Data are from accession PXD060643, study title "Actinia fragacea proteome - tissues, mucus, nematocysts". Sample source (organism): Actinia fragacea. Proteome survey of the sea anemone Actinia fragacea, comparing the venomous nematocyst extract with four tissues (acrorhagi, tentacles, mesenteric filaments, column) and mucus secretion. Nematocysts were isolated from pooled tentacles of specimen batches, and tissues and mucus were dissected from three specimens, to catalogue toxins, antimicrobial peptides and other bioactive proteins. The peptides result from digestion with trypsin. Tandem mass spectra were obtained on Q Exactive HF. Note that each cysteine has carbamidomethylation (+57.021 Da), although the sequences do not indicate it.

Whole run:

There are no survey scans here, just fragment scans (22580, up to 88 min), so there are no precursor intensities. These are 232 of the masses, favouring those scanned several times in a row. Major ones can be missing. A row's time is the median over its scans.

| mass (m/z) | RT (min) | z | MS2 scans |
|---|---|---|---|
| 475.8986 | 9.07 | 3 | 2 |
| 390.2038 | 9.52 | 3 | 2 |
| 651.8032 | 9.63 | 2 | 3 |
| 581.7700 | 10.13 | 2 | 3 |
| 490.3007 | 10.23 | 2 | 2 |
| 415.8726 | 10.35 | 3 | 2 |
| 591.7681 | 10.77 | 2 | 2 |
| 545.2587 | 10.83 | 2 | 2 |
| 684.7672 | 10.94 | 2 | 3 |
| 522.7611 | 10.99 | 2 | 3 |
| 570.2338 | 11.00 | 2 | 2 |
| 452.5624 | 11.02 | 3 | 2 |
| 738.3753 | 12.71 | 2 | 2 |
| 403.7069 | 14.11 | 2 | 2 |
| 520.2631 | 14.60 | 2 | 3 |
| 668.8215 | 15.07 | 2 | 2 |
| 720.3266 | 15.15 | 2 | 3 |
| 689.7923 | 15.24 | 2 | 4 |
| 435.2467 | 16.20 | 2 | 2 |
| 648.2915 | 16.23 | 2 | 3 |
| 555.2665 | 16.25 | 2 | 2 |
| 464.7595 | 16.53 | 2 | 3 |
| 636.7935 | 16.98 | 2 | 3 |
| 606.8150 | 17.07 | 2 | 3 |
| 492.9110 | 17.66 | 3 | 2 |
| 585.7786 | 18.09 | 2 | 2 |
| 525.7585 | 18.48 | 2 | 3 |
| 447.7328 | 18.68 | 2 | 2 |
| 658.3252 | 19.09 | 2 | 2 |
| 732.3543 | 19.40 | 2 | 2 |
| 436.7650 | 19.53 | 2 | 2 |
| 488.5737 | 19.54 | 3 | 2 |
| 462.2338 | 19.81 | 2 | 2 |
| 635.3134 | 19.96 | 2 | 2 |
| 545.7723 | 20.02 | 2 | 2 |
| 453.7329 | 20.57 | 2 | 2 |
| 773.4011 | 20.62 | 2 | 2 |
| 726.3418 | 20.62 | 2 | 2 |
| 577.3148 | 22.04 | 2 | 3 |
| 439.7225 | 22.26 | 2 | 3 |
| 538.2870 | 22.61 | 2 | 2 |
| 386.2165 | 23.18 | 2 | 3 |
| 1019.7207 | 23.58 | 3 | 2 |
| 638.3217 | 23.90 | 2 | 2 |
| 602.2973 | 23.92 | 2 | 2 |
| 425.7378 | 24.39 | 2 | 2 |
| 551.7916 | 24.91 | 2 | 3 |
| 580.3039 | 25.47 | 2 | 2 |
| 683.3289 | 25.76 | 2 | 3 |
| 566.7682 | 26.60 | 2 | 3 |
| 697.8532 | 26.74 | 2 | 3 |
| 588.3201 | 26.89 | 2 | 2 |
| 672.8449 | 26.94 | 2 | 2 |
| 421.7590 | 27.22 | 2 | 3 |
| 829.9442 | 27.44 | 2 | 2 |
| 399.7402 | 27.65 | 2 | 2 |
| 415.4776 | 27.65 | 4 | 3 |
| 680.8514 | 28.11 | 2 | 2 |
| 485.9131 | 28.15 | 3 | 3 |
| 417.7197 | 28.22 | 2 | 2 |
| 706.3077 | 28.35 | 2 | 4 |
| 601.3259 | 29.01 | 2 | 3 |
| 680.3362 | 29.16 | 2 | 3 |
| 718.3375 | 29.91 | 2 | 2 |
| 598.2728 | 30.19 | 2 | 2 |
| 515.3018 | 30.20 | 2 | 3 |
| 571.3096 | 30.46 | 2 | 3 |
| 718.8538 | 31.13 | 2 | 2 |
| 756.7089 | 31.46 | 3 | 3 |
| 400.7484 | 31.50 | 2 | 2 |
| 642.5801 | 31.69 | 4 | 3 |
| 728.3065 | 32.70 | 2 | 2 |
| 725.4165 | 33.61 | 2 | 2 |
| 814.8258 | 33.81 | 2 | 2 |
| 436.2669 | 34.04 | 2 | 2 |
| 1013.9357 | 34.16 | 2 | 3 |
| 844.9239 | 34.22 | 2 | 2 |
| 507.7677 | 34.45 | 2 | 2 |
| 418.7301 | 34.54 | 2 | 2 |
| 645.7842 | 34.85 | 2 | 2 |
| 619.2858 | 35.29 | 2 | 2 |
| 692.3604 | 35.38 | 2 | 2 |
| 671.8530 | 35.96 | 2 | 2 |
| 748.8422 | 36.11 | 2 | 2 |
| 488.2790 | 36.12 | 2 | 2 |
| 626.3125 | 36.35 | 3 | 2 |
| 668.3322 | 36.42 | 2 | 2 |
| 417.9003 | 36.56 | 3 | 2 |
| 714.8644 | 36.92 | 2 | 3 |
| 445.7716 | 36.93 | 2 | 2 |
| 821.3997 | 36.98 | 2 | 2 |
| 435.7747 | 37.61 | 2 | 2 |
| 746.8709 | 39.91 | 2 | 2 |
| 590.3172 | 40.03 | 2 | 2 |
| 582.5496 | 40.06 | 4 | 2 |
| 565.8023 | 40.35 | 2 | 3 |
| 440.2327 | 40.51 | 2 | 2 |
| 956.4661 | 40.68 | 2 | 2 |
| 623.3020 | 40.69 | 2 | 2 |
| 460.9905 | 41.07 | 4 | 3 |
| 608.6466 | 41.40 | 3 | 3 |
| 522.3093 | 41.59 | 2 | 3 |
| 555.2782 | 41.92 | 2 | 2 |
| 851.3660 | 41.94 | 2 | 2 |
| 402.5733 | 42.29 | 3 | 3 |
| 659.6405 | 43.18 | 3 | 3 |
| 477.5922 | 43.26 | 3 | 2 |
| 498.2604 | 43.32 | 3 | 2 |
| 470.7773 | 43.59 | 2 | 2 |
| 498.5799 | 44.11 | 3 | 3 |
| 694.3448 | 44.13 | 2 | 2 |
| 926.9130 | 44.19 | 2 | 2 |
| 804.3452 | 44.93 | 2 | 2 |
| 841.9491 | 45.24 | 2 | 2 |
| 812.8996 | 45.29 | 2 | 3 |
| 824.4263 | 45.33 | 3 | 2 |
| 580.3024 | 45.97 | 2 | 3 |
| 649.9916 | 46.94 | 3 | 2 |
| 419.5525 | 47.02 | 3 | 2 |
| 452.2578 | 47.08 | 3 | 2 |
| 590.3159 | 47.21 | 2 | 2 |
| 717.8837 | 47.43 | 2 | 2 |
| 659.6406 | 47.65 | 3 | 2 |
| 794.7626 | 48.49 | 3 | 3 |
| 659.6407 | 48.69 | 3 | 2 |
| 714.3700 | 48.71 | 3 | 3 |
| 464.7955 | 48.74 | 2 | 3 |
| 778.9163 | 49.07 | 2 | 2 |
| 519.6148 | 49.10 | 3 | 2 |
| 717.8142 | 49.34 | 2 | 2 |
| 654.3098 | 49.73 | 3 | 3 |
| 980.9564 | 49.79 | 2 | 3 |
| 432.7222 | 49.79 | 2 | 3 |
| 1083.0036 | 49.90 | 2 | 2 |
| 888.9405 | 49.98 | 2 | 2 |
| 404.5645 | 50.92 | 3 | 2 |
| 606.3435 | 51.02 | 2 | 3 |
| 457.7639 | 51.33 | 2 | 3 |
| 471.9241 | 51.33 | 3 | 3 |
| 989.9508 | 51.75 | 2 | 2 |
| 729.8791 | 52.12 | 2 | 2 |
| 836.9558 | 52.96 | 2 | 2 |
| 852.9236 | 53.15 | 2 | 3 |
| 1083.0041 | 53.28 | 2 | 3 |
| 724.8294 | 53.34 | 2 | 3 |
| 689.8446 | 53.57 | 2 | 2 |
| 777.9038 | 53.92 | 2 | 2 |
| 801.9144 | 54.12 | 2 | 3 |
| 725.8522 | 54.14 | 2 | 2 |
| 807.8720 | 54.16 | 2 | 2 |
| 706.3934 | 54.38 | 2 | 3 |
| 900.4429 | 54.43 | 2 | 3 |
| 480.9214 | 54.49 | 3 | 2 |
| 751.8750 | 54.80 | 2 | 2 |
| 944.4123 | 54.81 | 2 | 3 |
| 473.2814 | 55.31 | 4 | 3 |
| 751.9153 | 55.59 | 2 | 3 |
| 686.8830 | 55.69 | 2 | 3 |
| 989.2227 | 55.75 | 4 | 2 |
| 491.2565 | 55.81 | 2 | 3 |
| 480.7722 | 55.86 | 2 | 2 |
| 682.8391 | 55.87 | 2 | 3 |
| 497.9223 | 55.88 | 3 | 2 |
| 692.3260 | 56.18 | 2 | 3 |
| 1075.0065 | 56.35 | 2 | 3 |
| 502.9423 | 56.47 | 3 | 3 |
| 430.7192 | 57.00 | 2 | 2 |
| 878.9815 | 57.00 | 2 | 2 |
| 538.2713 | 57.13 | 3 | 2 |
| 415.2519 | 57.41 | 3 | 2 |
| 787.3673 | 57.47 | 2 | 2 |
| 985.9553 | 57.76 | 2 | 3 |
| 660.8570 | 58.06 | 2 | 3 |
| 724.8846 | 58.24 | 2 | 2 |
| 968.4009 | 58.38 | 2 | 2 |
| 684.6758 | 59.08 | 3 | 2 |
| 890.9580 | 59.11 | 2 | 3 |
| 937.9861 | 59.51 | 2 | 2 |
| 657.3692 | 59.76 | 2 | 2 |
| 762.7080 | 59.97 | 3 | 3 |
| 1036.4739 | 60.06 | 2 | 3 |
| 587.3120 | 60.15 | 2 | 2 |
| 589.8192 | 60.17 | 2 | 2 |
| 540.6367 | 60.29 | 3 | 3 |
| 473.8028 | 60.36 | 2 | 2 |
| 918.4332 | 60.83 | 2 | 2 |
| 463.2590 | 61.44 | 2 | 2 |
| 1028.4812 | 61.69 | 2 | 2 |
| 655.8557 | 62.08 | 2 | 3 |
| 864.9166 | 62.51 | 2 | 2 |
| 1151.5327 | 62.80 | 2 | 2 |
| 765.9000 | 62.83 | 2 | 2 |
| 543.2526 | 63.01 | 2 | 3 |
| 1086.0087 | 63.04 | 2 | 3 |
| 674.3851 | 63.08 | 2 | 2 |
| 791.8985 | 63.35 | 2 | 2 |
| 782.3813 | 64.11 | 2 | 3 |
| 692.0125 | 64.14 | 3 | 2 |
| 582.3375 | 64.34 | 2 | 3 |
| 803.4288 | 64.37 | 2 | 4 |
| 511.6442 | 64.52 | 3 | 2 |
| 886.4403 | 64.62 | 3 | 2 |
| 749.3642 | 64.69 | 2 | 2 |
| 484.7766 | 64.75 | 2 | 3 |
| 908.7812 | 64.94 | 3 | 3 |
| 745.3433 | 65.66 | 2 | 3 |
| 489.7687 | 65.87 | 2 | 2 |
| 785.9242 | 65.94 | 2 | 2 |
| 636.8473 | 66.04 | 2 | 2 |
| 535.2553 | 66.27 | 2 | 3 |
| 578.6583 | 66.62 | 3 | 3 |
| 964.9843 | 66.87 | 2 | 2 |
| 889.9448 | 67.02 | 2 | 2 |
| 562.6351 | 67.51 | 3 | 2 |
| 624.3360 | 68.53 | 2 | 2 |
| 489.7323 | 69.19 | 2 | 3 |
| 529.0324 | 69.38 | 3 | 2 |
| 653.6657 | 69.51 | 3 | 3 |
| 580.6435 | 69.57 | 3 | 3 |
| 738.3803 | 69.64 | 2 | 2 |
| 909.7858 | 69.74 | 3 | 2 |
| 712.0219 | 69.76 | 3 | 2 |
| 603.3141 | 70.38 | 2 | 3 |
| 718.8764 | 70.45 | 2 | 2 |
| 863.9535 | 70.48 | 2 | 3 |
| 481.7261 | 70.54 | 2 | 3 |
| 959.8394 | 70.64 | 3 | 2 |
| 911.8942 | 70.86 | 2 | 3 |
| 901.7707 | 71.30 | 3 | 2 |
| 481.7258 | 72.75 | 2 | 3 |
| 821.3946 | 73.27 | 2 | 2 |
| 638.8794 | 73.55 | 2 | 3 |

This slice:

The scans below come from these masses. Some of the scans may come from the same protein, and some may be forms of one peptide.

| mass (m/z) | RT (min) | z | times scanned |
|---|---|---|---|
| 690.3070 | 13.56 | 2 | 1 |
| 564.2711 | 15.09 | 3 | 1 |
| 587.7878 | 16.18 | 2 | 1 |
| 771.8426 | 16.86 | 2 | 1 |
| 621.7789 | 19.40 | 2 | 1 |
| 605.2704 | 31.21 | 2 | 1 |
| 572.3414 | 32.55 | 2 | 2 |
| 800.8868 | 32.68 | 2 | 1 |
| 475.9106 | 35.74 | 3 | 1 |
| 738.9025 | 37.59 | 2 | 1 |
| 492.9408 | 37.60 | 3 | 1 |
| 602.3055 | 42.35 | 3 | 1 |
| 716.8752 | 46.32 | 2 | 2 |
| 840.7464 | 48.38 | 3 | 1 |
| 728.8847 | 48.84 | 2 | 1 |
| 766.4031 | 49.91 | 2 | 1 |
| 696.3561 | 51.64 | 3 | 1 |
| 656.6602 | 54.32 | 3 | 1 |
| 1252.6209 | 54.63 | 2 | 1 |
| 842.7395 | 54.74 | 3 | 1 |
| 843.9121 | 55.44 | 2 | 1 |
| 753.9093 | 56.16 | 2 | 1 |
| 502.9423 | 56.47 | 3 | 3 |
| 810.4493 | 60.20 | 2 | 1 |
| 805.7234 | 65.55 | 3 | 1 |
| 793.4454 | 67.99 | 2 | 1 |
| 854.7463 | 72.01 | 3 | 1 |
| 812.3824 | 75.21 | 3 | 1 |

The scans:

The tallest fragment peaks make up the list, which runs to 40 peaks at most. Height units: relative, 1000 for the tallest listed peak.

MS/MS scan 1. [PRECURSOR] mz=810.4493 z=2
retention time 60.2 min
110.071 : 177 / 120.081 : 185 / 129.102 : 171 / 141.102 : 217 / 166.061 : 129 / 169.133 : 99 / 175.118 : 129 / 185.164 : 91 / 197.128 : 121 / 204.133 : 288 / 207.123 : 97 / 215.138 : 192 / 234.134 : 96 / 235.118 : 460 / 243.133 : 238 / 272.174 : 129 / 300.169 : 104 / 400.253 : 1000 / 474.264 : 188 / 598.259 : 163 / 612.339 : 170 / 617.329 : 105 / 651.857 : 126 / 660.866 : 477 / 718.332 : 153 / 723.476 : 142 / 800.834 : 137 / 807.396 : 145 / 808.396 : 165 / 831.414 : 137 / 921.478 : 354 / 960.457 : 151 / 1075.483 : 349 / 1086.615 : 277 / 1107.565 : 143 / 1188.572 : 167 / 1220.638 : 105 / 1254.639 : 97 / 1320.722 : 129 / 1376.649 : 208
Likeliest peptide: IWPHSEFPLIPVGK
Certainty: 0.99
Peaks accounted for: immonium H at 110.071; immonium F at 120.081; y1-18 at 129.102; internal PV-28 at 169.133; internal PV at 197.128; y2 at 204.133; internal PH-28 at 207.123; internal PH at 235.118; a2 at 272.174; b2 at 300.169; y4 at 400.253; internal PHSEF at 598.259; y11(2+) at 612.339; y12-18(2+) at 651.857; y12(2+) at 660.866; y7 at 723.476; y10 at 1086.615; b9 at 1107.565; b10 at 1220.638; y12 at 1320.722

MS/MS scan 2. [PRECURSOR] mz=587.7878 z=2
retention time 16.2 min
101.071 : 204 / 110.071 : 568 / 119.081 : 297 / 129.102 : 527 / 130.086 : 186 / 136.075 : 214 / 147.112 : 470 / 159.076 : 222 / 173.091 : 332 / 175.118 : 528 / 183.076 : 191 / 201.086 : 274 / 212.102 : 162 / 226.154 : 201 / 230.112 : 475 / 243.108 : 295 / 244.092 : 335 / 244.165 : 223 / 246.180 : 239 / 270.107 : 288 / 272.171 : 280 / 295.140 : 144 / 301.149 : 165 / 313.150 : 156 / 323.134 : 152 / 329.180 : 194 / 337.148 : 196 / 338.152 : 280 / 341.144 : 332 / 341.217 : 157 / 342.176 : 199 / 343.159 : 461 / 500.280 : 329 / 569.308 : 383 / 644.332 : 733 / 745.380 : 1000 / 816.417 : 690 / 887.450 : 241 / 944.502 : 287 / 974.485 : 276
Likeliest peptide: EASAATGSPIDR
Certainty: 0.99
Peaks accounted for: internal AS at 159.076; a2 at 173.091; y1 at 175.118; b2-18 at 183.076; b2 at 201.086; internal ASA-18 at 212.102; internal ASA at 230.112; b3-18 at 270.107; internal ASAA at 301.149; b4-18 at 341.144; internal TGSP at 343.159; y4 at 500.280; y6 at 644.332; y7 at 745.380; y8 at 816.417; y9 at 887.450; y10 at 974.485

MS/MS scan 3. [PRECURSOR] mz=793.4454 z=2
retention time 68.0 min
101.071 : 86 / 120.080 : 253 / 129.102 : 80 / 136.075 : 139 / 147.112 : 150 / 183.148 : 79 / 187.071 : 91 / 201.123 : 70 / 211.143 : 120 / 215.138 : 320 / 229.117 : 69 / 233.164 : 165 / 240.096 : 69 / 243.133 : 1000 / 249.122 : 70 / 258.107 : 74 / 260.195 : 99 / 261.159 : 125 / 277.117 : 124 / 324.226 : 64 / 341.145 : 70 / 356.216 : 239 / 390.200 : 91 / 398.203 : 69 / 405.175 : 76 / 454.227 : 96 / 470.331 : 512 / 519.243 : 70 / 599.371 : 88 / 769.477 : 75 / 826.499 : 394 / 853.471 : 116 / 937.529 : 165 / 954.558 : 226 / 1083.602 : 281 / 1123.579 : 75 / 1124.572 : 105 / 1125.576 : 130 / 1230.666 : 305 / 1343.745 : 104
Likeliest peptide: IEIFEQGGLEPLIK
Certainty: 0.99
Peaks accounted for: immonium Q at 101.071; immonium F at 120.080; y1-18 at 129.102; y1 at 147.112; internal PL-28 at 183.148; internal PL at 211.143; a2 at 215.138; internal IF-28 at 233.164; internal EQ-18 at 240.096; b2 at 243.133; internal FE-28 at 249.122; internal EQ at 258.107; y2 at 260.195; internal IF at 261.159; internal FE at 277.117; internal PLI at 324.226; b3 at 356.216; internal EIF at 390.200; internal FEQ at 405.175; y4 at 470.331; internal EIFE at 519.243; y5 at 599.371; y7 at 769.477; y8 at 826.499; y9-17 at 937.529; y9 at 954.558; y10 at 1083.602; y11 at 1230.666; y12 at 1343.745

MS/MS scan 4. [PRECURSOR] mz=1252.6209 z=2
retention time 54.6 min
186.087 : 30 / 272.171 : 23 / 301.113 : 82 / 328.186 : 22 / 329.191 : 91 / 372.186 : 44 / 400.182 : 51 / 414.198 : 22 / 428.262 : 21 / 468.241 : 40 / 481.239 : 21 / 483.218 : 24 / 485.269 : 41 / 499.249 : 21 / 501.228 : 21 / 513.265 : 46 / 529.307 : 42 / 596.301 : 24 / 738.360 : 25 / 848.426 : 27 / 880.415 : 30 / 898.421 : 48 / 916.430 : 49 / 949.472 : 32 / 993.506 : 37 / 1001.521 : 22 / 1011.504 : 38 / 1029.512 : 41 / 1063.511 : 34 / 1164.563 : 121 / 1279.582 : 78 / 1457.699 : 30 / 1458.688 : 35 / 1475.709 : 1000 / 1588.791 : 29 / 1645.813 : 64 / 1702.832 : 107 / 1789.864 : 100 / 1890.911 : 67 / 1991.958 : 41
Likeliest peptide: GQDVLTTSGGIPVDTNTSTMTVGPR
Certainty: 0.99
Peaks accounted for: b2 at 186.087; y2 at 272.171; b3 at 301.113; internal DVL at 328.186; y3 at 329.191; a4 at 372.186; b4 at 400.182; y4 at 428.262; a5 at 485.269; b5 at 513.265; y5 at 529.307; b6-18 at 596.301; y14(2+) at 738.360; y8 at 848.426; b10-18 at 898.421; b10 at 916.430; y9 at 949.472; a11 at 1001.521; b11-18 at 1011.504; b11 at 1029.512; y10 at 1063.511; y11 at 1164.563; y12 at 1279.582; y14-18 at 1457.699; y14-17 at 1458.688; y14 at 1475.709; y15 at 1588.791; y16 at 1645.813; y17 at 1702.832; y18 at 1789.864; y19 at 1890.911; y20 at 1991.958

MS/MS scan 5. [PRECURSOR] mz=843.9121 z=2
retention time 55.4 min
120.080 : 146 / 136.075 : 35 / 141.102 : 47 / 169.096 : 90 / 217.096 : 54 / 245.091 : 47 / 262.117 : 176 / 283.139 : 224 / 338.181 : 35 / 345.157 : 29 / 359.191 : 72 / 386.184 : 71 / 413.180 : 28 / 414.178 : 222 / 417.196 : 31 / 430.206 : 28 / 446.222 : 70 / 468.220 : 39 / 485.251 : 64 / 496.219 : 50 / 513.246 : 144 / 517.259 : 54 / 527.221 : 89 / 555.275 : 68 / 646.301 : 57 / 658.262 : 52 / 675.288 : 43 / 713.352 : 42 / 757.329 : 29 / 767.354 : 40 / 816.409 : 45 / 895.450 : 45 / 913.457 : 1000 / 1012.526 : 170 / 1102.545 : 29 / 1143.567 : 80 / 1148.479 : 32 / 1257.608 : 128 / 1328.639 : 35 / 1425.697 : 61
Likeliest peptide: FNPANMVPGIEASPDK
Certainty: 0.99
Peaks accounted for: immonium F at 120.080; internal PA-28 at 141.102; internal PA at 169.096; b2-17 at 245.091; b2 at 262.117; internal NPA at 283.139; internal NMV at 345.157; y3 at 359.191; b4-17 at 413.180; internal PANM at 414.178; b4 at 430.206; y4 at 446.222; internal PANMV at 513.246; y5 at 517.259; b5-17 at 527.221; internal PGIEAS at 555.275; y6 at 646.301; b6-17 at 658.262; b6 at 675.288; y14(2+) at 713.352; b7-17 at 757.329; y8 at 816.409; y9-18 at 895.450; y9 at 913.457; y10 at 1012.526; y11 at 1143.567; y12 at 1257.608

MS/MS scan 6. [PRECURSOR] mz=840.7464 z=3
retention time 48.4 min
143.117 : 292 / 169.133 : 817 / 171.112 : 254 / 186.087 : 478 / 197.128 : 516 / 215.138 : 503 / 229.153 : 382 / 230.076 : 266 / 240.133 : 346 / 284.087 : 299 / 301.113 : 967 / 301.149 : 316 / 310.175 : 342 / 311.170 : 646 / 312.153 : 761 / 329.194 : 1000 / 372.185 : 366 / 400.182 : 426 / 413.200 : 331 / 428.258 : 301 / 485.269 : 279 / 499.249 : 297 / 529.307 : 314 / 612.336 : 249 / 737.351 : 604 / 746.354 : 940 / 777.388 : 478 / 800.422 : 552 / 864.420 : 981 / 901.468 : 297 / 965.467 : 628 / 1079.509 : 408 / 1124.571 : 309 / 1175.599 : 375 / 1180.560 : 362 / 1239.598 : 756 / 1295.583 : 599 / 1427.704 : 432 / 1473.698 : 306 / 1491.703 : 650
Compared with scan 4, this peptide measures about 15.99 Da heavier. Shared peaks include that scan's b2, b3, b4, y3, y4 and y5. Moved by the same mass: that scan's y8 to 864.420, y9 to 965.467, y10 to 1079.509, y11 to 1180.560, y12 to 1295.583.
Likeliest peptide: GQDVLTTSGGIPVDTNTSTM(+15.99)TVGPR
Certainty: 0.99
Peaks accounted for: internal GI-28 at 143.117; internal PV-28 at 169.133; internal GI at 171.112; b2 at 186.087; internal PV at 197.128; internal LT at 215.138; b3-17 at 284.087; b3 at 301.113; internal PVD at 312.153; y3 at 329.194; a4 at 372.185; b4 at 400.182; internal PVDT at 413.200; y4 at 428.258; y5 at 529.307; y14-18(2+) at 737.351; y14(2+) at 746.354; y7 at 777.388; y8-64 at 800.422; y8 at 864.420; y9-64 at 901.468; y9 at 965.467; y10 at 1079.509; y11 at 1180.560; y12 at 1295.583; y14-64 at 1427.704; y14-18 at 1473.698; y14 at 1491.703

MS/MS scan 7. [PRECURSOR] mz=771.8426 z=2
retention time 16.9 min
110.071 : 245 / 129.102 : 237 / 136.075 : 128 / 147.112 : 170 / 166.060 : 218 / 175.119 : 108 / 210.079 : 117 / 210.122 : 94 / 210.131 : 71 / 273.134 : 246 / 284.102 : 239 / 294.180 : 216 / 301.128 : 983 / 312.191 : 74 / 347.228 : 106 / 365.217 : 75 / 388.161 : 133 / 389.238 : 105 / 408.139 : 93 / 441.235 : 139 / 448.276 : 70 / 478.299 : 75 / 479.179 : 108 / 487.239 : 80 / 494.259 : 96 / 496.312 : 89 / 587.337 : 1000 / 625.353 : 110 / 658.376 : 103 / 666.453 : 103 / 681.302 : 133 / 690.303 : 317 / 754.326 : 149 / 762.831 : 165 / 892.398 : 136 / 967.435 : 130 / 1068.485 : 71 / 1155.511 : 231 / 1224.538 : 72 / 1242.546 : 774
Likeliest peptide: YHSSTSGDEMTSLK
Certainty: 0.99
Peaks accounted for: immonium H at 110.071; y1-18 at 129.102; immonium Y at 136.075; y1 at 147.112; a2 at 273.134; b2 at 301.128; y3 at 347.228; b3 at 388.161; y4 at 448.276; y13-18(2+) at 681.302; y13(2+) at 690.303; precursor-18(2+) at 762.831; y9 at 967.435; y10 at 1068.485; y11 at 1155.511; y12-18 at 1224.538; y12 at 1242.546

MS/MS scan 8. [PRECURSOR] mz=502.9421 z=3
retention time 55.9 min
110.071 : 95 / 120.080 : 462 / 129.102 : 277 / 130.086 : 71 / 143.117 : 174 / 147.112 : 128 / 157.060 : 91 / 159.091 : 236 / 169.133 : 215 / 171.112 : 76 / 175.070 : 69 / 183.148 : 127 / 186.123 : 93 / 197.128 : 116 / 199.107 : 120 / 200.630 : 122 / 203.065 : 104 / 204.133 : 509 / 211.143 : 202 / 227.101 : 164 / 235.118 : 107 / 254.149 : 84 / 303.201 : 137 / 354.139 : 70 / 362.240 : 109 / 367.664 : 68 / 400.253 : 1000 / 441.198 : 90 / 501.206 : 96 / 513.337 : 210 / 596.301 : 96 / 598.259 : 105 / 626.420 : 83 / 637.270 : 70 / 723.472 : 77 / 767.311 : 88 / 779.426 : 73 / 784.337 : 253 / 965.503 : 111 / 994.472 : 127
Against scan 1, this peptide measures about 113.08 Da lighter. Recurring here: that scan's y2, y4 and y7. Shifted by that mass: scan 1's b9 to 994.472 (b8 here).
Likeliest peptide: WPHSEFPLIPVGK
Certainty: 0.99
Peaks accounted for: immonium H at 110.071; immonium F at 120.080; y1-18 at 129.102; y1-17 at 130.086; y1 at 147.112; immonium W at 159.091; internal PV-28 at 169.133; internal PL-28 at 183.148; y2-18 at 186.123; internal PV at 197.128; y4(2+) at 200.630; y2 at 204.133; internal PL at 211.143; internal PH at 235.118; internal PVG at 254.149; y3 at 303.201; internal HSE at 354.139; y7(2+) at 362.240; y4 at 400.253; b7(2+) at 441.198; internal HSEF at 501.206; y5 at 513.337; internal PHSEF at 598.259; y6 at 626.420; b5 at 637.270; y7 at 723.472; b6 at 784.337; b8 at 994.472

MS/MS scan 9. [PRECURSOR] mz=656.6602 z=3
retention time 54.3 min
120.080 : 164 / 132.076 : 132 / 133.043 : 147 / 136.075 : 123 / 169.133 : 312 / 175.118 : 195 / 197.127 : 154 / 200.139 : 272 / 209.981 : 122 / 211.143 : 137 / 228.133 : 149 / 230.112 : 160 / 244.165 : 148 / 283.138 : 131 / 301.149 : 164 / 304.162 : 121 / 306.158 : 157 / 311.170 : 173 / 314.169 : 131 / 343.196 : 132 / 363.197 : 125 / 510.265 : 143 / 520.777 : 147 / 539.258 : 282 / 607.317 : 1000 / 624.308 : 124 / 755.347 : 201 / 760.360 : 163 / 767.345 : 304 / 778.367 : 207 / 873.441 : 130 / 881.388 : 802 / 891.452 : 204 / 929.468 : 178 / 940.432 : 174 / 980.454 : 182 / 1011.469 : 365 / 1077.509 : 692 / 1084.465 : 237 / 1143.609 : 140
Likeliest peptide: LGTNYTQLPVNCPFSTR
Certainty: 0.99
Peaks accounted for: immonium F at 120.080; immonium C(cam) at 133.043; immonium Y at 136.075; internal PV-28 at 169.133; y1 at 175.118; internal PV at 197.127; internal LP at 211.143; internal TQ at 230.112; a3 at 244.165; y5(2+) at 304.162; internal PVN at 311.170; internal TQL at 343.196; y3 at 363.197; y4 at 510.265; y9(2+) at 539.258; y5 at 607.317; b7-18 at 760.360; y6 at 767.345; b7 at 778.367; b8-18 at 873.441; y7 at 881.388; b8 at 891.452; y8 at 980.454; y9 at 1077.509

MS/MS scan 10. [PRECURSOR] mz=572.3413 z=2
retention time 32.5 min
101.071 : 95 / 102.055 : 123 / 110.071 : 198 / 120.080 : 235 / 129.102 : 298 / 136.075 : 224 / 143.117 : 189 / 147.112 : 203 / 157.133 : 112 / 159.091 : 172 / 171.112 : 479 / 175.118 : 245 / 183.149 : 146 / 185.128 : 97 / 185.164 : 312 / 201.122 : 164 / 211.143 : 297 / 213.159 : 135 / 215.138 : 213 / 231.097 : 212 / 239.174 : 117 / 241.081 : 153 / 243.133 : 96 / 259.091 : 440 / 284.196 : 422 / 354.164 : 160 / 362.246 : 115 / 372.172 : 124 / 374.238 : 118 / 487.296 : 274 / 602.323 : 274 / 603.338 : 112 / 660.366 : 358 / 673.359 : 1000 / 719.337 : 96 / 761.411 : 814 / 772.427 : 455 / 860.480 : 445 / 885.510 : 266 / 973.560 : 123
Likeliest peptide: VAIVTGGATGLGK
Certainty: 0.99
Peaks accounted for: y1-18 at 129.102; a2 at 143.117; y1 at 147.112; b2 at 171.112; b3 at 284.196; y4 at 374.238; y7 at 603.338; y8 at 660.366; y9 at 761.411; y10 at 860.480; y11 at 973.560

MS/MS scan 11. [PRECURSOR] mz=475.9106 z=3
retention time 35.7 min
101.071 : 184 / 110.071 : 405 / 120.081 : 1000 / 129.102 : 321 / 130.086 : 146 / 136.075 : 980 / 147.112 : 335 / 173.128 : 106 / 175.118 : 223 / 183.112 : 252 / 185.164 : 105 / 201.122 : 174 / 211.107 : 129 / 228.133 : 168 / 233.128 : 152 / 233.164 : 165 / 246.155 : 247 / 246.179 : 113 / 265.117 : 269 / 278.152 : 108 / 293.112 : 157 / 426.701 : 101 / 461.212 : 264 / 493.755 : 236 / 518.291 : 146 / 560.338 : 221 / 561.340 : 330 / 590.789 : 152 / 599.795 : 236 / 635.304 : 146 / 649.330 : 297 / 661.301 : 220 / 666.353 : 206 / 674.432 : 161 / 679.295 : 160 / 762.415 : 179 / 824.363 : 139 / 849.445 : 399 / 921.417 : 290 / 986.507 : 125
Likeliest peptide: INPDHSIMETLR
Certainty: 0.99
Peaks accounted for: immonium H at 110.071; y1 at 175.118; b2-17 at 211.107; b2 at 228.133; y8(2+) at 493.755; y4 at 518.291; y10-18(2+) at 590.789; y10(2+) at 599.795; y5 at 649.330; y6 at 762.415; y7 at 849.445; y8 at 986.507

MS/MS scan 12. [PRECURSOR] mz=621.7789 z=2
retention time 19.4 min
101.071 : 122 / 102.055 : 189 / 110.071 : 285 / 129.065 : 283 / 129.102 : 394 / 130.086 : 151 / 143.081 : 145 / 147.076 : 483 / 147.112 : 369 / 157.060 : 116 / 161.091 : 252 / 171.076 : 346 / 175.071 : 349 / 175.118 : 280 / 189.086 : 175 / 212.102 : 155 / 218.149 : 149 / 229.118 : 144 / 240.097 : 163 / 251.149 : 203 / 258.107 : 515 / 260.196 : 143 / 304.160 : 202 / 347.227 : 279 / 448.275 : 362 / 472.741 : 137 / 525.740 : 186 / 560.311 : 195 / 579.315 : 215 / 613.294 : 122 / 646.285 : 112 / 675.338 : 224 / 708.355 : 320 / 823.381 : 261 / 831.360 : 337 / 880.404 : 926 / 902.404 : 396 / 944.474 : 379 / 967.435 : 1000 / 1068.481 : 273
Relative to scan 7, the neutral mass is about 300.13 Da lighter. Shared peaks include that scan's y1, y3, y4, y9 and y10.
Likeliest peptide: SSTSGDEMTSLK
Certainty: 0.99
Peaks accounted for: immonium E at 102.055; y1-18 at 129.102; y1-17 at 130.086; a2 at 147.076; y1 at 147.112; b2-18 at 157.060; internal ST-28 at 161.091; internal ST-18 at 171.076; b2 at 175.071; internal ST at 189.086; b3-18 at 258.107; y2 at 260.196; y3 at 347.227; y4 at 448.275; y10-18(2+) at 525.740; y5 at 579.315; y6 at 708.355; y7 at 823.381; y8 at 880.404; y9 at 967.435; y10 at 1068.481

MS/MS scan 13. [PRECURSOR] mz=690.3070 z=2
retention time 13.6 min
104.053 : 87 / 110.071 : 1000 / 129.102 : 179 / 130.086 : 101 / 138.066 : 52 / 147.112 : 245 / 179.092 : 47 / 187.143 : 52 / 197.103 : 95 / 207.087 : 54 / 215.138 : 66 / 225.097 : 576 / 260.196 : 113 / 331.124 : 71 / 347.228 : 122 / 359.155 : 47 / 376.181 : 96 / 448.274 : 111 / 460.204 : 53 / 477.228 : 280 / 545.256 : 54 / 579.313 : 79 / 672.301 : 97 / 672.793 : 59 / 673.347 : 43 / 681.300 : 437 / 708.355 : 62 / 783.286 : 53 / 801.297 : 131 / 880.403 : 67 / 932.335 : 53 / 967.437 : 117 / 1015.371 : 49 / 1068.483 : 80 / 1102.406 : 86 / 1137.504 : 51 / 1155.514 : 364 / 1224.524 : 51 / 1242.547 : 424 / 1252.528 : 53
Against scan 12, this peptide measures about 137.06 Da heavier. Shared peaks include that scan's y2, y3, y4, y5, y6, y8, y9 and y10.
Likeliest peptide: HSSTSGDEMTSLK
Certainty: 0.99
Peaks accounted for: immonium M at 104.053; immonium H at 110.071; y1-18 at 129.102; y1-17 at 130.086; y1 at 147.112; a2 at 197.103; b2-18 at 207.087; b2 at 225.097; y2 at 260.196; y3 at 347.228; y4 at 448.274; y5 at 579.313; precursor-18(2+) at 681.300; y6 at 708.355; b8-18 at 783.286; b8 at 801.297; y8 at 880.403; b9 at 932.335; y9 at 967.437; b10-18 at 1015.371; y10 at 1068.483; b11-18 at 1102.406; y11-18 at 1137.504; y11 at 1155.514; y12-18 at 1224.524; y12 at 1242.547

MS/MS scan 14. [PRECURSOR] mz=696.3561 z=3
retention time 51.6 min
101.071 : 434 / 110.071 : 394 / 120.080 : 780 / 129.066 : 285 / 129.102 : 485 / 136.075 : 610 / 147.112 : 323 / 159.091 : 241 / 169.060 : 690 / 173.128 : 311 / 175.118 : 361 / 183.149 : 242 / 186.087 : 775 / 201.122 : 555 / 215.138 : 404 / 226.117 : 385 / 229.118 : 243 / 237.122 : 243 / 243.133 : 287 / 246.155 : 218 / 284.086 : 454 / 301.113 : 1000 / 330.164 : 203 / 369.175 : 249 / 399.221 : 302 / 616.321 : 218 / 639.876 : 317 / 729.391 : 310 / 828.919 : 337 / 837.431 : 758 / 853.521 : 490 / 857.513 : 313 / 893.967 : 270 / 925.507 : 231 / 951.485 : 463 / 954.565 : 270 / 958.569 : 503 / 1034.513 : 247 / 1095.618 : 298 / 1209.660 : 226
Likeliest peptide: GQDISETFNHTNGLTLIAR
Certainty: 0.99
Peaks accounted for: immonium Q at 101.071; immonium H at 110.071; immonium F at 120.080; b2-17 at 169.060; internal IS-28 at 173.128; y1 at 175.118; b2 at 186.087; internal IS at 201.122; internal LT at 215.138; internal DI at 229.118; y2 at 246.155; b3-17 at 284.086; b3 at 301.113; internal ISE at 330.164; y13(2+) at 729.391; y15-17(2+) at 828.919; y15(2+) at 837.431; y8 at 857.513; y16(2+) at 893.967; y17(2+) at 951.485; y9 at 958.569; y10 at 1095.618; y11 at 1209.660

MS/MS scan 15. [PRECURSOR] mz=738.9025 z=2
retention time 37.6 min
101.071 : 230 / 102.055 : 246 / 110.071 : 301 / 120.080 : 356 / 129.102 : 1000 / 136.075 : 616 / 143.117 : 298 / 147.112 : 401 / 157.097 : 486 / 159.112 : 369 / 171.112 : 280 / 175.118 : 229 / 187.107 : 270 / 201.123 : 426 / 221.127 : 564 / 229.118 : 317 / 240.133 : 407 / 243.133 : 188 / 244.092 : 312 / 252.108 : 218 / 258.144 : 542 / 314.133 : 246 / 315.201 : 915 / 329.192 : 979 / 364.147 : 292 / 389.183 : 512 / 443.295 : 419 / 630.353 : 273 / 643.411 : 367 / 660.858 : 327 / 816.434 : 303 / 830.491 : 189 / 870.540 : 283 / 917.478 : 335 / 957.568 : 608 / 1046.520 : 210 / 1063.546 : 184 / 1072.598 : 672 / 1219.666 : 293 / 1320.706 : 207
Likeliest peptide: GVTFDSGGISIKPAK
Certainty: 0.90
Peaks accounted for: immonium F at 120.080; a2 at 129.102; internal GI-28 at 143.117; y1 at 147.112; b2 at 157.097; internal GI at 171.112; y2-17 at 201.123; b3-18 at 240.133; b3 at 258.144; y3 at 315.201; internal TFD at 364.147; y4 at 443.295; y6 at 643.411; y13(2+) at 660.858; y9 at 870.540; y10 at 957.568; y11 at 1072.598; y12 at 1219.666; y13 at 1320.706

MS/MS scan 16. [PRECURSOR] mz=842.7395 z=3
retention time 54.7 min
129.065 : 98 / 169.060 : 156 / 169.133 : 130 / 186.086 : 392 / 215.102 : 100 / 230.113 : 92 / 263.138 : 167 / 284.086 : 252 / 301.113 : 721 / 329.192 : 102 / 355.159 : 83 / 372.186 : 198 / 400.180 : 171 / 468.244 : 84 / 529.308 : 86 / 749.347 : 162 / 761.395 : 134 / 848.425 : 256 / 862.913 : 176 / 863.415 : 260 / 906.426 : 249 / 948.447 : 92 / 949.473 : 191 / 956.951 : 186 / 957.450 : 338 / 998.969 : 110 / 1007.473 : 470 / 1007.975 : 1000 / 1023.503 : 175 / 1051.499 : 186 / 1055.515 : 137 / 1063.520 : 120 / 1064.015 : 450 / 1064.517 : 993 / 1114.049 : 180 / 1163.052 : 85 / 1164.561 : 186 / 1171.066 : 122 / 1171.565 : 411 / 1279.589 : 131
Against scan 4, the neutral mass is about 21.97 Da heavier. The peaks in common include that scan's b3, b4, y3, y5, y8, y9, y10 and y11. Shifted by that mass, divided by the ion's charge: that scan's y14(2+) to 749.347.
Likeliest peptide: GQDVLTTSGGIPVDTNTSTMTVGPR plus a sodium ion in place of a proton (+21.982 Da), site not determined
Certainty: 0.90
Peaks accounted for: b2-17 at 169.060; b2 at 186.086; internal DV at 215.102; b3-17 at 284.086; b3 at 301.113; y3 at 329.192; a4 at 372.186; b4 at 400.180; y5 at 529.308; y14(2+) at 749.347; y7 at 761.395; y8 at 848.425; y17(2+) at 862.913; y17(2+) 13C at 863.415; y18(2+) at 906.426; y9 at 949.473; y19(2+) at 956.951; y19(2+) 13C at 957.450; y20-17(2+) at 998.969; y20(2+) at 1007.473; y20(2+) 13C at 1007.975; y10 at 1063.520; y21(2+) at 1064.015; y21(2+) 13C at 1064.517; y11 at 1164.561; y23(2+) at 1171.066

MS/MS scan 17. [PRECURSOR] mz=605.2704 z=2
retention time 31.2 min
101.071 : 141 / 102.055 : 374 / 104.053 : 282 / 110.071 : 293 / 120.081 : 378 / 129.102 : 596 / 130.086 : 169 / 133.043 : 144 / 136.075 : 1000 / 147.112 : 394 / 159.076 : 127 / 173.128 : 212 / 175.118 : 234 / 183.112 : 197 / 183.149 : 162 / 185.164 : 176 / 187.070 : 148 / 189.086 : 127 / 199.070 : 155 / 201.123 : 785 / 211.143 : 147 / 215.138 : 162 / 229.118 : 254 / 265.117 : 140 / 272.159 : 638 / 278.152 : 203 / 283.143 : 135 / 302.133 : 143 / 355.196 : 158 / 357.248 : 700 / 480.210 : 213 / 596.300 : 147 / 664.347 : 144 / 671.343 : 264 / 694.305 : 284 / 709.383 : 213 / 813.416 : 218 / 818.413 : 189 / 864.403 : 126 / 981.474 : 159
Likeliest peptide: ESEGLDVSDMK
Certainty: 0.99
Peaks accounted for: a1 at 102.055; immonium M at 104.053; y1-18 at 129.102; y1-17 at 130.086; y1 at 147.112; a2 at 189.086; b2-18 at 199.070; y2 at 278.152; internal DVS at 302.133; y4 at 480.210; y6 at 694.305; y8 at 864.403

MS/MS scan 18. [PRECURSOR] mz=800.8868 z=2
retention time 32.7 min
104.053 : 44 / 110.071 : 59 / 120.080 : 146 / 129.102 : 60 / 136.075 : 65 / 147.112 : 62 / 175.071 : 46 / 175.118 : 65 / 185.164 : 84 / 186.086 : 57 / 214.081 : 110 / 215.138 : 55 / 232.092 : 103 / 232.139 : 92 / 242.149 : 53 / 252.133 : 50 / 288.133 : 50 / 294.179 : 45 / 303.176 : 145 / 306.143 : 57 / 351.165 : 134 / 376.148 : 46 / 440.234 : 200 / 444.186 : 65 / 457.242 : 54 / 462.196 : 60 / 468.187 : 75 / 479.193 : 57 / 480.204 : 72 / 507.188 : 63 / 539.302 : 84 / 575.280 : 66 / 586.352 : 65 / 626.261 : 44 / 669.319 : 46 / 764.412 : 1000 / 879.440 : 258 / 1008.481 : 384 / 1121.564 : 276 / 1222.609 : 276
Likeliest peptide: SSGFTLEDPQVHAGR
Certainty: 0.99
Peaks accounted for: immonium H at 110.071; immonium F at 120.080; b2 at 175.071; y1 at 175.118; b3-18 at 214.081; internal TL at 215.138; b3 at 232.092; y2 at 232.139; internal GFT-18 at 288.133; y3 at 303.176; internal GFT at 306.143; y4 at 440.234; b5-18 at 462.196; b5 at 480.204; y5 at 539.302; b6-18 at 575.280; y7 at 764.412; y8 at 879.440; y9 at 1008.481; y10 at 1121.564; y11 at 1222.609

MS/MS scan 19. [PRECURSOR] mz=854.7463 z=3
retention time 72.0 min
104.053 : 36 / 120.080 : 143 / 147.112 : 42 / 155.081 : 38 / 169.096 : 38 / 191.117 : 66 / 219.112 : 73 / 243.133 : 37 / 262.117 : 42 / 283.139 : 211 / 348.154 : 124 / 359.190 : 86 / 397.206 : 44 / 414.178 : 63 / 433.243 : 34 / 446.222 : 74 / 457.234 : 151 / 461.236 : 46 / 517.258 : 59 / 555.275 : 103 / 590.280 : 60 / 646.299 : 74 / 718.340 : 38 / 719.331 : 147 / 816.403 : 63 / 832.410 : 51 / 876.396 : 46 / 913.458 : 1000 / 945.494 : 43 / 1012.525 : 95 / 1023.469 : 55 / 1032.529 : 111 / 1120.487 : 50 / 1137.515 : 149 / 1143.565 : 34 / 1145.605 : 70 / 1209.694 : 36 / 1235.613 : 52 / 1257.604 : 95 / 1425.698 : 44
Against scan 5, this peptide measures about 875.41 Da heavier. Shared peaks include that scan's y4, y5, y6, y8, y9, y10, y11 and y12. Moved by the same mass: that scan's b2 to 1137.515 (b10 here).
Likeliest peptide: FAEIEQSAFNPANMVPGIEASPDK
Certainty: 0.99
Peaks accounted for: immonium M at 104.053; immonium F at 120.080; y1 at 147.112; internal PG at 155.081; internal PA at 169.096; a2 at 191.117; b2 at 219.112; internal EI at 243.133; internal FN at 262.117; internal NPA at 283.139; b3 at 348.154; y3 at 359.190; internal PGIE at 397.206; internal PANM at 414.178; a4 at 433.243; y4 at 446.222; y9(2+) at 457.234; b4 at 461.236; y5 at 517.258; internal PGIEAS at 555.275; b5 at 590.280; y6 at 646.299; b6 at 718.340; y8 at 816.403; b8 at 876.396; y9 at 913.458; y10 at 1012.525; b9 at 1023.469; b10-17 at 1120.487; b10 at 1137.515; y11 at 1143.565; y12 at 1257.604; y14 at 1425.698

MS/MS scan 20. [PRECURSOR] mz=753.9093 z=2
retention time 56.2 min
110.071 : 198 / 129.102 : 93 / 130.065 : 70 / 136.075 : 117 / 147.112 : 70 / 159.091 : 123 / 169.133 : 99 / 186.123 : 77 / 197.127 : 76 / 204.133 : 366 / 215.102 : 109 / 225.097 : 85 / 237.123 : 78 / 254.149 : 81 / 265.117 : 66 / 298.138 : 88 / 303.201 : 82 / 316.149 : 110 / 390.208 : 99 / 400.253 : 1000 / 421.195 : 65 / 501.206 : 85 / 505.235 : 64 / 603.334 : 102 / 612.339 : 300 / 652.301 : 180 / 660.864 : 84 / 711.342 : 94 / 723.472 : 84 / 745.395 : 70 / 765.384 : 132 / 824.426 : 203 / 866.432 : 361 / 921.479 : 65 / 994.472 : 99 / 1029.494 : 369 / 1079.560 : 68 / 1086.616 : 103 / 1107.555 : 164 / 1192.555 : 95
The same neutral mass as scan 8, in a different charge state and at about the same time. The peaks in common include scan 8's b8, y1, y2, y3, y4 and y7.
Likeliest peptide: WPHSEFPLIPVGK
Certainty: 0.99
Peaks accounted for: immonium H at 110.071; y1-18 at 129.102; y1 at 147.112; immonium W at 159.091; internal PV-28 at 169.133; y2-18 at 186.123; internal PV at 197.127; y2 at 204.133; internal HS at 225.097; internal PVG at 254.149; y3 at 303.201; y4 at 400.253; b3 at 421.195; internal HSEF at 501.206; y11-18(2+) at 603.334; y11(2+) at 612.339; y12(2+) at 660.864; y7 at 723.472; precursor-17(2+) at 745.395; b8 at 994.472; a9 at 1079.560; y10 at 1086.616; b9 at 1107.555

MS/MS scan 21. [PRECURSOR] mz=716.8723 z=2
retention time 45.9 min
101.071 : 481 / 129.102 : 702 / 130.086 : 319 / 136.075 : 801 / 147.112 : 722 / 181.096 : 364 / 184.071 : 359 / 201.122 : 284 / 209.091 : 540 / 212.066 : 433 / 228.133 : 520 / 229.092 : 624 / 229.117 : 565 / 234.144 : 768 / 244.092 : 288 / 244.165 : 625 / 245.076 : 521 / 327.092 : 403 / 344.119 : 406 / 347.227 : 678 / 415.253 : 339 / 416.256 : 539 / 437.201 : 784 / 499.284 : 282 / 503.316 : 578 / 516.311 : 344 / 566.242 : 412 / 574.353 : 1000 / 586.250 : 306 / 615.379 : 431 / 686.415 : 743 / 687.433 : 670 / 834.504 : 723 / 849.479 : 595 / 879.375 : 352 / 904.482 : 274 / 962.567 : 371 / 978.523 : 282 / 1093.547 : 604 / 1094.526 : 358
Likeliest peptide: EPIDEYAVQQLK
Certainty: 0.99
Peaks accounted for: immonium Q at 101.071; y1-18 at 129.102; y1-17 at 130.086; immonium Y at 136.075; y1 at 147.112; b2-18 at 209.091; b4-18 at 437.201; y4-17 at 499.284; y4 at 516.311; b5-18 at 566.242; y5 at 615.379; y6 at 686.415; y7 at 849.479; y8 at 978.523; y9 at 1093.547

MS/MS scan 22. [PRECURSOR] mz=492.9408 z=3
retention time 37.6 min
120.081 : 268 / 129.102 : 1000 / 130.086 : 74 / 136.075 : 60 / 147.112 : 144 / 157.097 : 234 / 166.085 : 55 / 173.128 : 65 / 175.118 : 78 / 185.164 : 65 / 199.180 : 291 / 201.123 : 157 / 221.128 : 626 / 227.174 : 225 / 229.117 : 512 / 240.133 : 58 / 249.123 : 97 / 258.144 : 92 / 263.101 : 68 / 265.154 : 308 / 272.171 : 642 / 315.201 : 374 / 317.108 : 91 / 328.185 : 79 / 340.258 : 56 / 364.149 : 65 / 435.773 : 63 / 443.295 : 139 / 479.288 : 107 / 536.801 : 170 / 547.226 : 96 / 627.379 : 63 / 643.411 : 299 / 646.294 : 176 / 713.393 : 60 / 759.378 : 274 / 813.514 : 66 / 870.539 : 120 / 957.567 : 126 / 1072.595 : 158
The same neutral mass as scan 15, in a different charge state and at about the same time. Shared peaks include that scan's b3, y1, y3, y4, y6, y9, y10 and y11.
Likeliest peptide: GVTFDSGGISIKPAK
Certainty: 0.99
Peaks accounted for: immonium F at 120.081; a2 at 129.102; y1-17 at 130.086; y1 at 147.112; b2 at 157.097; y2-17 at 201.123; internal TF-28 at 221.128; b3-18 at 240.133; internal TF at 249.123; b3 at 258.144; internal FD at 263.101; y3 at 315.201; internal DSGG at 317.108; internal TFD at 364.149; y9(2+) at 435.773; y4 at 443.295; y10(2+) at 479.288; y11(2+) at 536.801; y6 at 643.411; y8 at 813.514; y9 at 870.539; y10 at 957.567; y11 at 1072.595

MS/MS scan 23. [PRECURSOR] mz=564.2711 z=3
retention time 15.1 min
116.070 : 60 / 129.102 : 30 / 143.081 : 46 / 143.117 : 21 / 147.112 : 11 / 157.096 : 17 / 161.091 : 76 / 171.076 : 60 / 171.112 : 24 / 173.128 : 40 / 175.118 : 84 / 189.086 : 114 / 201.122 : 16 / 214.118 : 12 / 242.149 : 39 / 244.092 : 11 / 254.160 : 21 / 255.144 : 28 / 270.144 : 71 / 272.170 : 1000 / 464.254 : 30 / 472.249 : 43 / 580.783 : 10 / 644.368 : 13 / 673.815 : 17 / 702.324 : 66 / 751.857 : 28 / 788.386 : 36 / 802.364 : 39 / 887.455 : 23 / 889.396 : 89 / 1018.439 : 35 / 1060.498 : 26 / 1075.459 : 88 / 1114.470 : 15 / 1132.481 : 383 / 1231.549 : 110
Likeliest peptide: STVGGESGSADTVRDPR
Certainty: 0.90
Peaks accounted for: internal VG-28 at 129.102; internal VG at 157.096; a2 at 161.091; b2-18 at 171.076; internal TV-28 at 173.128; y1 at 175.118; b2 at 189.086; internal TV at 201.122; internal VGG at 214.118; internal GGE at 244.092; y2-18 at 254.160; y2-17 at 255.144; b3-18 at 270.144; y2 at 272.170; internal DTVR at 472.249; y11(2+) at 580.783; y13(2+) at 673.815; y14(2+) at 702.324; y15(2+) at 751.857

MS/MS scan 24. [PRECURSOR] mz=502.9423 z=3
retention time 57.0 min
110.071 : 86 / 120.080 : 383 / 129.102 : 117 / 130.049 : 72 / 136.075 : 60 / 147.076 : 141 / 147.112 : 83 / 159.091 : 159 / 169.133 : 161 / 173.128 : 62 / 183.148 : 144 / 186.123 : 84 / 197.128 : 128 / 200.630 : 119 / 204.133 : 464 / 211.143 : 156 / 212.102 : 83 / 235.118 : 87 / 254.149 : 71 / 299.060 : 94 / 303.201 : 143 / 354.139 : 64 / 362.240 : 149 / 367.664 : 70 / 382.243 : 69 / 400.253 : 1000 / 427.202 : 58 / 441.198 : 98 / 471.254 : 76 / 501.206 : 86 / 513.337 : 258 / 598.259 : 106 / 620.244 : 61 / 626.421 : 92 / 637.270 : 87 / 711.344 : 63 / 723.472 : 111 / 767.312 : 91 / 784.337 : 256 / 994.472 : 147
The same precursor as scan 8. The peaks in common include that scan's y2, y3, y4, y4(2+), y5, y6, y7 and y7(2+).
Likeliest peptide: WPHSEFPLIPVGK
Certainty: 0.99
Peaks accounted for: immonium H at 110.071; immonium F at 120.080; y1-18 at 129.102; y1 at 147.112; immonium W at 159.091; internal PV-28 at 169.133; internal PL-28 at 183.148; y2-18 at 186.123; internal PV at 197.128; y4(2+) at 200.630; y2 at 204.133; internal PL at 211.143; internal PH at 235.118; internal PVG at 254.149; y3 at 303.201; internal HSE at 354.139; y7(2+) at 362.240; y4-18 at 382.243; y4 at 400.253; b7(2+) at 441.198; internal HSEF at 501.206; y5 at 513.337; internal PHSEF at 598.259; y6 at 626.421; b5 at 637.270; y7 at 723.472; b6 at 784.337; b8 at 994.472

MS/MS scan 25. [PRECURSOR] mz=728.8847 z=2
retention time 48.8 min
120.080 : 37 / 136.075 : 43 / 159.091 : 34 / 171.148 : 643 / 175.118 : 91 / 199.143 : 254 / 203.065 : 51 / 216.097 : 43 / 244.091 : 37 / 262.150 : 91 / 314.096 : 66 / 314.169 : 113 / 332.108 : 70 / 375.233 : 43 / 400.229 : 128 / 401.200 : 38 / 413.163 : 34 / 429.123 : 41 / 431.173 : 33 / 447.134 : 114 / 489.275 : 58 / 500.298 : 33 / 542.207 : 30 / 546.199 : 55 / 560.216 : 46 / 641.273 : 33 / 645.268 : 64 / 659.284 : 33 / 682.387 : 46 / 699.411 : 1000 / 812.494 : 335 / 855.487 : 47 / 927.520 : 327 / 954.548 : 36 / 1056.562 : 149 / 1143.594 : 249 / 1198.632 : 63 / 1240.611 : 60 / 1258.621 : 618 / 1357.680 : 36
Likeliest peptide: VVDSEDLPLNISR
Certainty: 0.99
Peaks accounted for: a2 at 171.148; y1 at 175.118; b2 at 199.143; internal DS at 203.065; y2 at 262.150; internal DSE-18 at 314.096; b3 at 314.169; internal DSE at 332.108; y3 at 375.233; b4 at 401.200; internal VDSE at 431.173; internal DSED at 447.134; y4 at 489.275; b6 at 645.268; y6-17 at 682.387; y6 at 699.411; y7 at 812.494; y8 at 927.520; y9 at 1056.562; y10 at 1143.594; y11-18 at 1240.611; y11 at 1258.621; y12 at 1357.680

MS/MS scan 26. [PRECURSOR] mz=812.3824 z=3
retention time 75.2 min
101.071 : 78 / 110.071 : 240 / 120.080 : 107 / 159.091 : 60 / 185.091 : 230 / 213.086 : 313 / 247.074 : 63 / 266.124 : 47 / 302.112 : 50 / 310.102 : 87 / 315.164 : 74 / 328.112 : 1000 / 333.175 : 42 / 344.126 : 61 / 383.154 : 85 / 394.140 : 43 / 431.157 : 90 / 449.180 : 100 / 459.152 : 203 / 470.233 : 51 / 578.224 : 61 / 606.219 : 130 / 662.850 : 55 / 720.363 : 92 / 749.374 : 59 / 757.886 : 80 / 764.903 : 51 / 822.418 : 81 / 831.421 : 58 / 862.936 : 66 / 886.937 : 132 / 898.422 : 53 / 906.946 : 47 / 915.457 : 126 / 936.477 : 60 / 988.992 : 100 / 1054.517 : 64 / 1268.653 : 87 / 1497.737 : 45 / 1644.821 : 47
Likeliest peptide: DPDMFWDFITLRPETTHQVS
Certainty: 0.99
Peaks accounted for: immonium Q at 101.071; immonium H at 110.071; immonium F at 120.080; immonium W at 159.091; a2 at 185.091; b2 at 213.086; internal DM at 247.074; internal HQ at 266.124; internal WD at 302.112; b3-18 at 310.102; y3-18 at 315.164; b3 at 328.112; y3 at 333.175; internal PDM at 344.126; internal DMF at 394.140; a4 at 431.157; internal FWD at 449.180; b4 at 459.152; y4 at 470.233; a5 at 578.224; b5 at 606.219; y13(2+) at 764.903; y14(2+) at 822.418; y8 at 898.422; y15-17(2+) at 906.946; y15(2+) at 915.457; y16(2+) at 988.992; y9 at 1054.517; y11 at 1268.653

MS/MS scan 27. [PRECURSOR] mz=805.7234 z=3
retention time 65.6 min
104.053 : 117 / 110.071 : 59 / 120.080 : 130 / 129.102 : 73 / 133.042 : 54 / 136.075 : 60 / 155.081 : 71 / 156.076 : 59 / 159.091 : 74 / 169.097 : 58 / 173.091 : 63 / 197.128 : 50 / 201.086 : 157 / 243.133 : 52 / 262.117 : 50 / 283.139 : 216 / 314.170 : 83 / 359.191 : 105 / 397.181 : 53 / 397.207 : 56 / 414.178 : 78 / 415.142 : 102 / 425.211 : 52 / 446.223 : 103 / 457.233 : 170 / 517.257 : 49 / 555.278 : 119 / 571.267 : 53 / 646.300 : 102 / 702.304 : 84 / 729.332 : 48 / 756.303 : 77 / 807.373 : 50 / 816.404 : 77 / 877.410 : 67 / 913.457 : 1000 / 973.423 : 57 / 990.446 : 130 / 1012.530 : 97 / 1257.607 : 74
Relative to scan 19, this peptide measures about 147.07 Da lighter. The peaks in common include that scan's y4, y5, y6, y8, y9, y9(2+), y10 and y12. Shifted by that mass: that scan's b3 to 201.086 (b2 here), b4 to 314.170 (b3 here), b6 to 571.267 (b5 here), b8 to 729.332 (b7 here), b10 to 990.446 (b9 here).
Likeliest peptide: AEIEQSAFNPANMVPGIEASPDK
Certainty: 0.99
Peaks accounted for: immonium M at 104.053; immonium F at 120.080; y1-18 at 129.102; internal PG at 155.081; internal PA at 169.097; a2 at 173.091; internal VP at 197.128; b2 at 201.086; internal EI at 243.133; internal FN at 262.117; internal NPA at 283.139; b3 at 314.170; y3 at 359.191; internal NPAN at 397.181; internal PGIE at 397.207; internal PANM at 414.178; y4 at 446.223; y9(2+) at 457.233; y5 at 517.257; b5 at 571.267; y6 at 646.300; b7 at 729.332; y8 at 816.404; y9 at 913.457; b9-17 at 973.423; b9 at 990.446; y10 at 1012.530; y12 at 1257.607

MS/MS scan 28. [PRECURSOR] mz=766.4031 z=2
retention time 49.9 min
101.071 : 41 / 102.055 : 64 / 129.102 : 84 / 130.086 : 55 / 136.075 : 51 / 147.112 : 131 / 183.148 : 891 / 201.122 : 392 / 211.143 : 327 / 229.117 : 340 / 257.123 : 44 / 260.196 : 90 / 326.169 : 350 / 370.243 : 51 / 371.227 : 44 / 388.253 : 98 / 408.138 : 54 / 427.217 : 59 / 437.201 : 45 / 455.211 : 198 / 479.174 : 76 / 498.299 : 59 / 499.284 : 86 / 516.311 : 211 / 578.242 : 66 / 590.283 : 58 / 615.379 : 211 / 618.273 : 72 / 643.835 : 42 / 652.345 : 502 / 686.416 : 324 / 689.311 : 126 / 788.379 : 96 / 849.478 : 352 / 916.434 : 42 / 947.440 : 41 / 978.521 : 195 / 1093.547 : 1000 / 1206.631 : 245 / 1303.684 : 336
Compared with scan 21, the neutral mass is about 99.06 Da heavier. Recurring here: scan 21's y1, y4, y5, y6, y7, y8 and y9.
Likeliest peptide: VEPIDEYAVQQLK
Certainty: 0.99
Peaks accounted for: immonium Q at 101.071; immonium E at 102.055; y1-18 at 129.102; y1-17 at 130.086; immonium Y at 136.075; y1 at 147.112; internal PI-28 at 183.148; a2 at 201.122; internal PI at 211.143; b2 at 229.117; internal QQ at 257.123; y2 at 260.196; b3 at 326.169; y3-18 at 370.243; y3-17 at 371.227; y3 at 388.253; internal DEY at 408.138; internal EPID at 455.211; internal DEYA at 479.174; y4-18 at 498.299; y4-17 at 499.284; y4 at 516.311; y5 at 615.379; internal PIDEY at 618.273; y11-17(2+) at 643.835; y11(2+) at 652.345; y6 at 686.416; internal PIDEYA at 689.311; y7 at 849.478; y8 at 978.521; y9 at 1093.547; y10 at 1206.631; y11 at 1303.684

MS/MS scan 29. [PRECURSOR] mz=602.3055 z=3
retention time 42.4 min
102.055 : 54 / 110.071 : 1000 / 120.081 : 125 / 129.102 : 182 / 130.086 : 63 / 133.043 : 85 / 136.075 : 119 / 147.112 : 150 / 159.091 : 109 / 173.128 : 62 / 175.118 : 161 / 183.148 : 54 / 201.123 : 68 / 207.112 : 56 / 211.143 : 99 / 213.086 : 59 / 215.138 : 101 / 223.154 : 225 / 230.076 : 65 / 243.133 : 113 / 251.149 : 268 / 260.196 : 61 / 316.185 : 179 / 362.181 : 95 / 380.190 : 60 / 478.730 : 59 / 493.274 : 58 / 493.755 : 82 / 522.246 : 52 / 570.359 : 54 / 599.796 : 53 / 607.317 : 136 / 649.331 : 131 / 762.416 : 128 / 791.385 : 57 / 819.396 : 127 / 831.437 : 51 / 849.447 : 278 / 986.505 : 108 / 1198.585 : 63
Compared with scan 11, this peptide measures about 379.18 Da heavier. Recurring here: that scan's y1, y5, y6, y7, y8, y8(2+) and y10(2+). Moved by the same mass: scan 11's b2 to 607.317 (b5 here).
Likeliest peptide: HLEINPDHSIMETLR
Certainty: 0.99
Peaks accounted for: immonium E at 102.055; immonium H at 110.071; internal SI-28 at 173.128; y1 at 175.118; internal SI at 201.123; internal PD at 213.086; internal TL at 215.138; a2 at 223.154; internal LE at 243.133; b2 at 251.149; b3-18 at 362.181; b3 at 380.190; b8(2+) at 478.730; b4 at 493.274; y8(2+) at 493.755; b9(2+) at 522.246; y10(2+) at 599.796; b5 at 607.317; y5 at 649.331; y6 at 762.416; b7 at 819.396; y7-18 at 831.437; y7 at 849.447; y8 at 986.505; y10 at 1198.585

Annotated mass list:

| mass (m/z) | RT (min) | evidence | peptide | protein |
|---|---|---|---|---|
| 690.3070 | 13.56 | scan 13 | HSSTSGDEMTSLK | Heat shock protein HSP 90-alpha-like (A0A6P8IJR4) |
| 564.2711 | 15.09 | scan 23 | STVGGESGSADTVRDPR | Catalase (A0A6P8IFP3) |
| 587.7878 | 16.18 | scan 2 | EASAATGSPIDR | Uncharacterized protein LOC116293368 (A0A6P8HNP7) |
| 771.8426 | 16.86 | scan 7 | YHSSTSGDEMTSLK | Heat shock protein HSP 90-alpha-like (A0A6P8IJR4) |
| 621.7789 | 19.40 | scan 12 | SSTSGDEMTSLK | Heat shock protein HSP 90-alpha-like (A0A6P8IJR4) |
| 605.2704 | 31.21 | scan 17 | ESEGLDVSDMK | Uncharacterized protein LOC116293368 (A0A6P8HNP7) |
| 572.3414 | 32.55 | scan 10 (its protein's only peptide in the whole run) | VAIVTGGATGLGK | Peroxisomal trans-2-enoyl-CoA reductase (A0A6P8I7F3) (rests on one peptide) |
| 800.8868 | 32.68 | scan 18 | SSGFTLEDPQVHAGR | Heat shock protein HSP 90-alpha-like (A0A6P8IJR4) |
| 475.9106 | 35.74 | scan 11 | INPDHSIMETLR | Heat shock protein HSP 90-alpha-like (A0A6P8IJR4) |
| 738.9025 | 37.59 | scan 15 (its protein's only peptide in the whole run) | GVTFDSGGISIKPAK | Cytosol aminopeptidase (A0A6P8I6X4) (rests on one peptide) |
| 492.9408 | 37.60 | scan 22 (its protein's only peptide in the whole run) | GVTFDSGGISIKPAK | Cytosol aminopeptidase (A0A6P8I6X4) (rests on one peptide) |
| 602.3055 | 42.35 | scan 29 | HLEINPDHSIMETLR | Heat shock protein HSP 90-alpha-like (A0A6P8IJR4) |
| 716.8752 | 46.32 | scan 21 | EPIDEYAVQQLK | Heat shock protein HSP 90-alpha-like (A0A6P8IJR4) |
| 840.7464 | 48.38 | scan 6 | GQDVLTTSGGIPVDTNTSTM(+15.99)TVGPR | Catalase (A0A6P8IFP3) |
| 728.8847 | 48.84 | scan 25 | VVDSEDLPLNISR | Heat shock protein HSP 90-alpha-like (A0A6P8IJR4) |
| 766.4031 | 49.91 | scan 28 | VEPIDEYAVQQLK | Heat shock protein HSP 90-alpha-like (A0A6P8IJR4) |
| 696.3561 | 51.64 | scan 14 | GQDISETFNHTNGLTLIAR | Serine/threonine-protein phosphatase (A0A6P8J538) |
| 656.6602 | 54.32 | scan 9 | LGTNYTQLPVNCPFSTR | Catalase (A0A6P8IFP3) |
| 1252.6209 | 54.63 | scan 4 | GQDVLTTSGGIPVDTNTSTMTVGPR | Catalase (A0A6P8IFP3) |
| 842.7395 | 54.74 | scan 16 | GQDVLTTSGGIPVDTNTSTMTVGPR plus a sodium ion in place of a proton (+21.982 Da), site not determined | Catalase (A0A6P8IFP3) |
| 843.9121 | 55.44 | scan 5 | FNPANMVPGIEASPDK | Catalase (A0A6P8IFP3) |
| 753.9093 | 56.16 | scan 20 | WPHSEFPLIPVGK | Catalase (A0A6P8IFP3) |
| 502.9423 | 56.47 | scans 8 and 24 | WPHSEFPLIPVGK | Catalase (A0A6P8IFP3) |
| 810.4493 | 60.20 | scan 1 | IWPHSEFPLIPVGK | Catalase (A0A6P8IFP3) |
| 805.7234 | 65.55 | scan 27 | AEIEQSAFNPANMVPGIEASPDK | Catalase (A0A6P8IFP3) |
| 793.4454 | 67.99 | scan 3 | IEIFEQGGLEPLIK | Armadillo repeat-containing protein 3-like (A0A6P8I5D1) |
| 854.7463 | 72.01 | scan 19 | FAEIEQSAFNPANMVPGIEASPDK | Catalase (A0A6P8IFP3) |
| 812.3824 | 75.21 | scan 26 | DPDMFWDFITLRPETTHQVS | Catalase (A0A6P8IFP3) |

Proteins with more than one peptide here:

- Scans 1, 4, 5, 6, 8, 9, 16, 19, 20, 23, 24, 26 and 27: 9 peptides of Catalase (LOC116300772, A0A6P8IFP3, Actinia tenebrosa). These scans cover residues 20-44, 111-127, 175-194, 299-312, 323-346 and 363-379 of its 509 residues.
- Scans 2 and 17: 2 peptides of Uncharacterized protein LOC116293368 (LOC116293368, A0A6P8HNP7, Actinia tenebrosa). These scans cover residues 118-128 and 302-313 of its 443 residues.
- Scans 7, 11, 12, 13, 18, 21, 25, 28 and 29: 9 peptides of Heat shock protein HSP 90-alpha-like (LOC116301725, A0A6P8IJR4, Actinia tenebrosa). These scans cover residues 382-394, 459-472, 516-528, 627-641 and 667-681 of its 728 residues.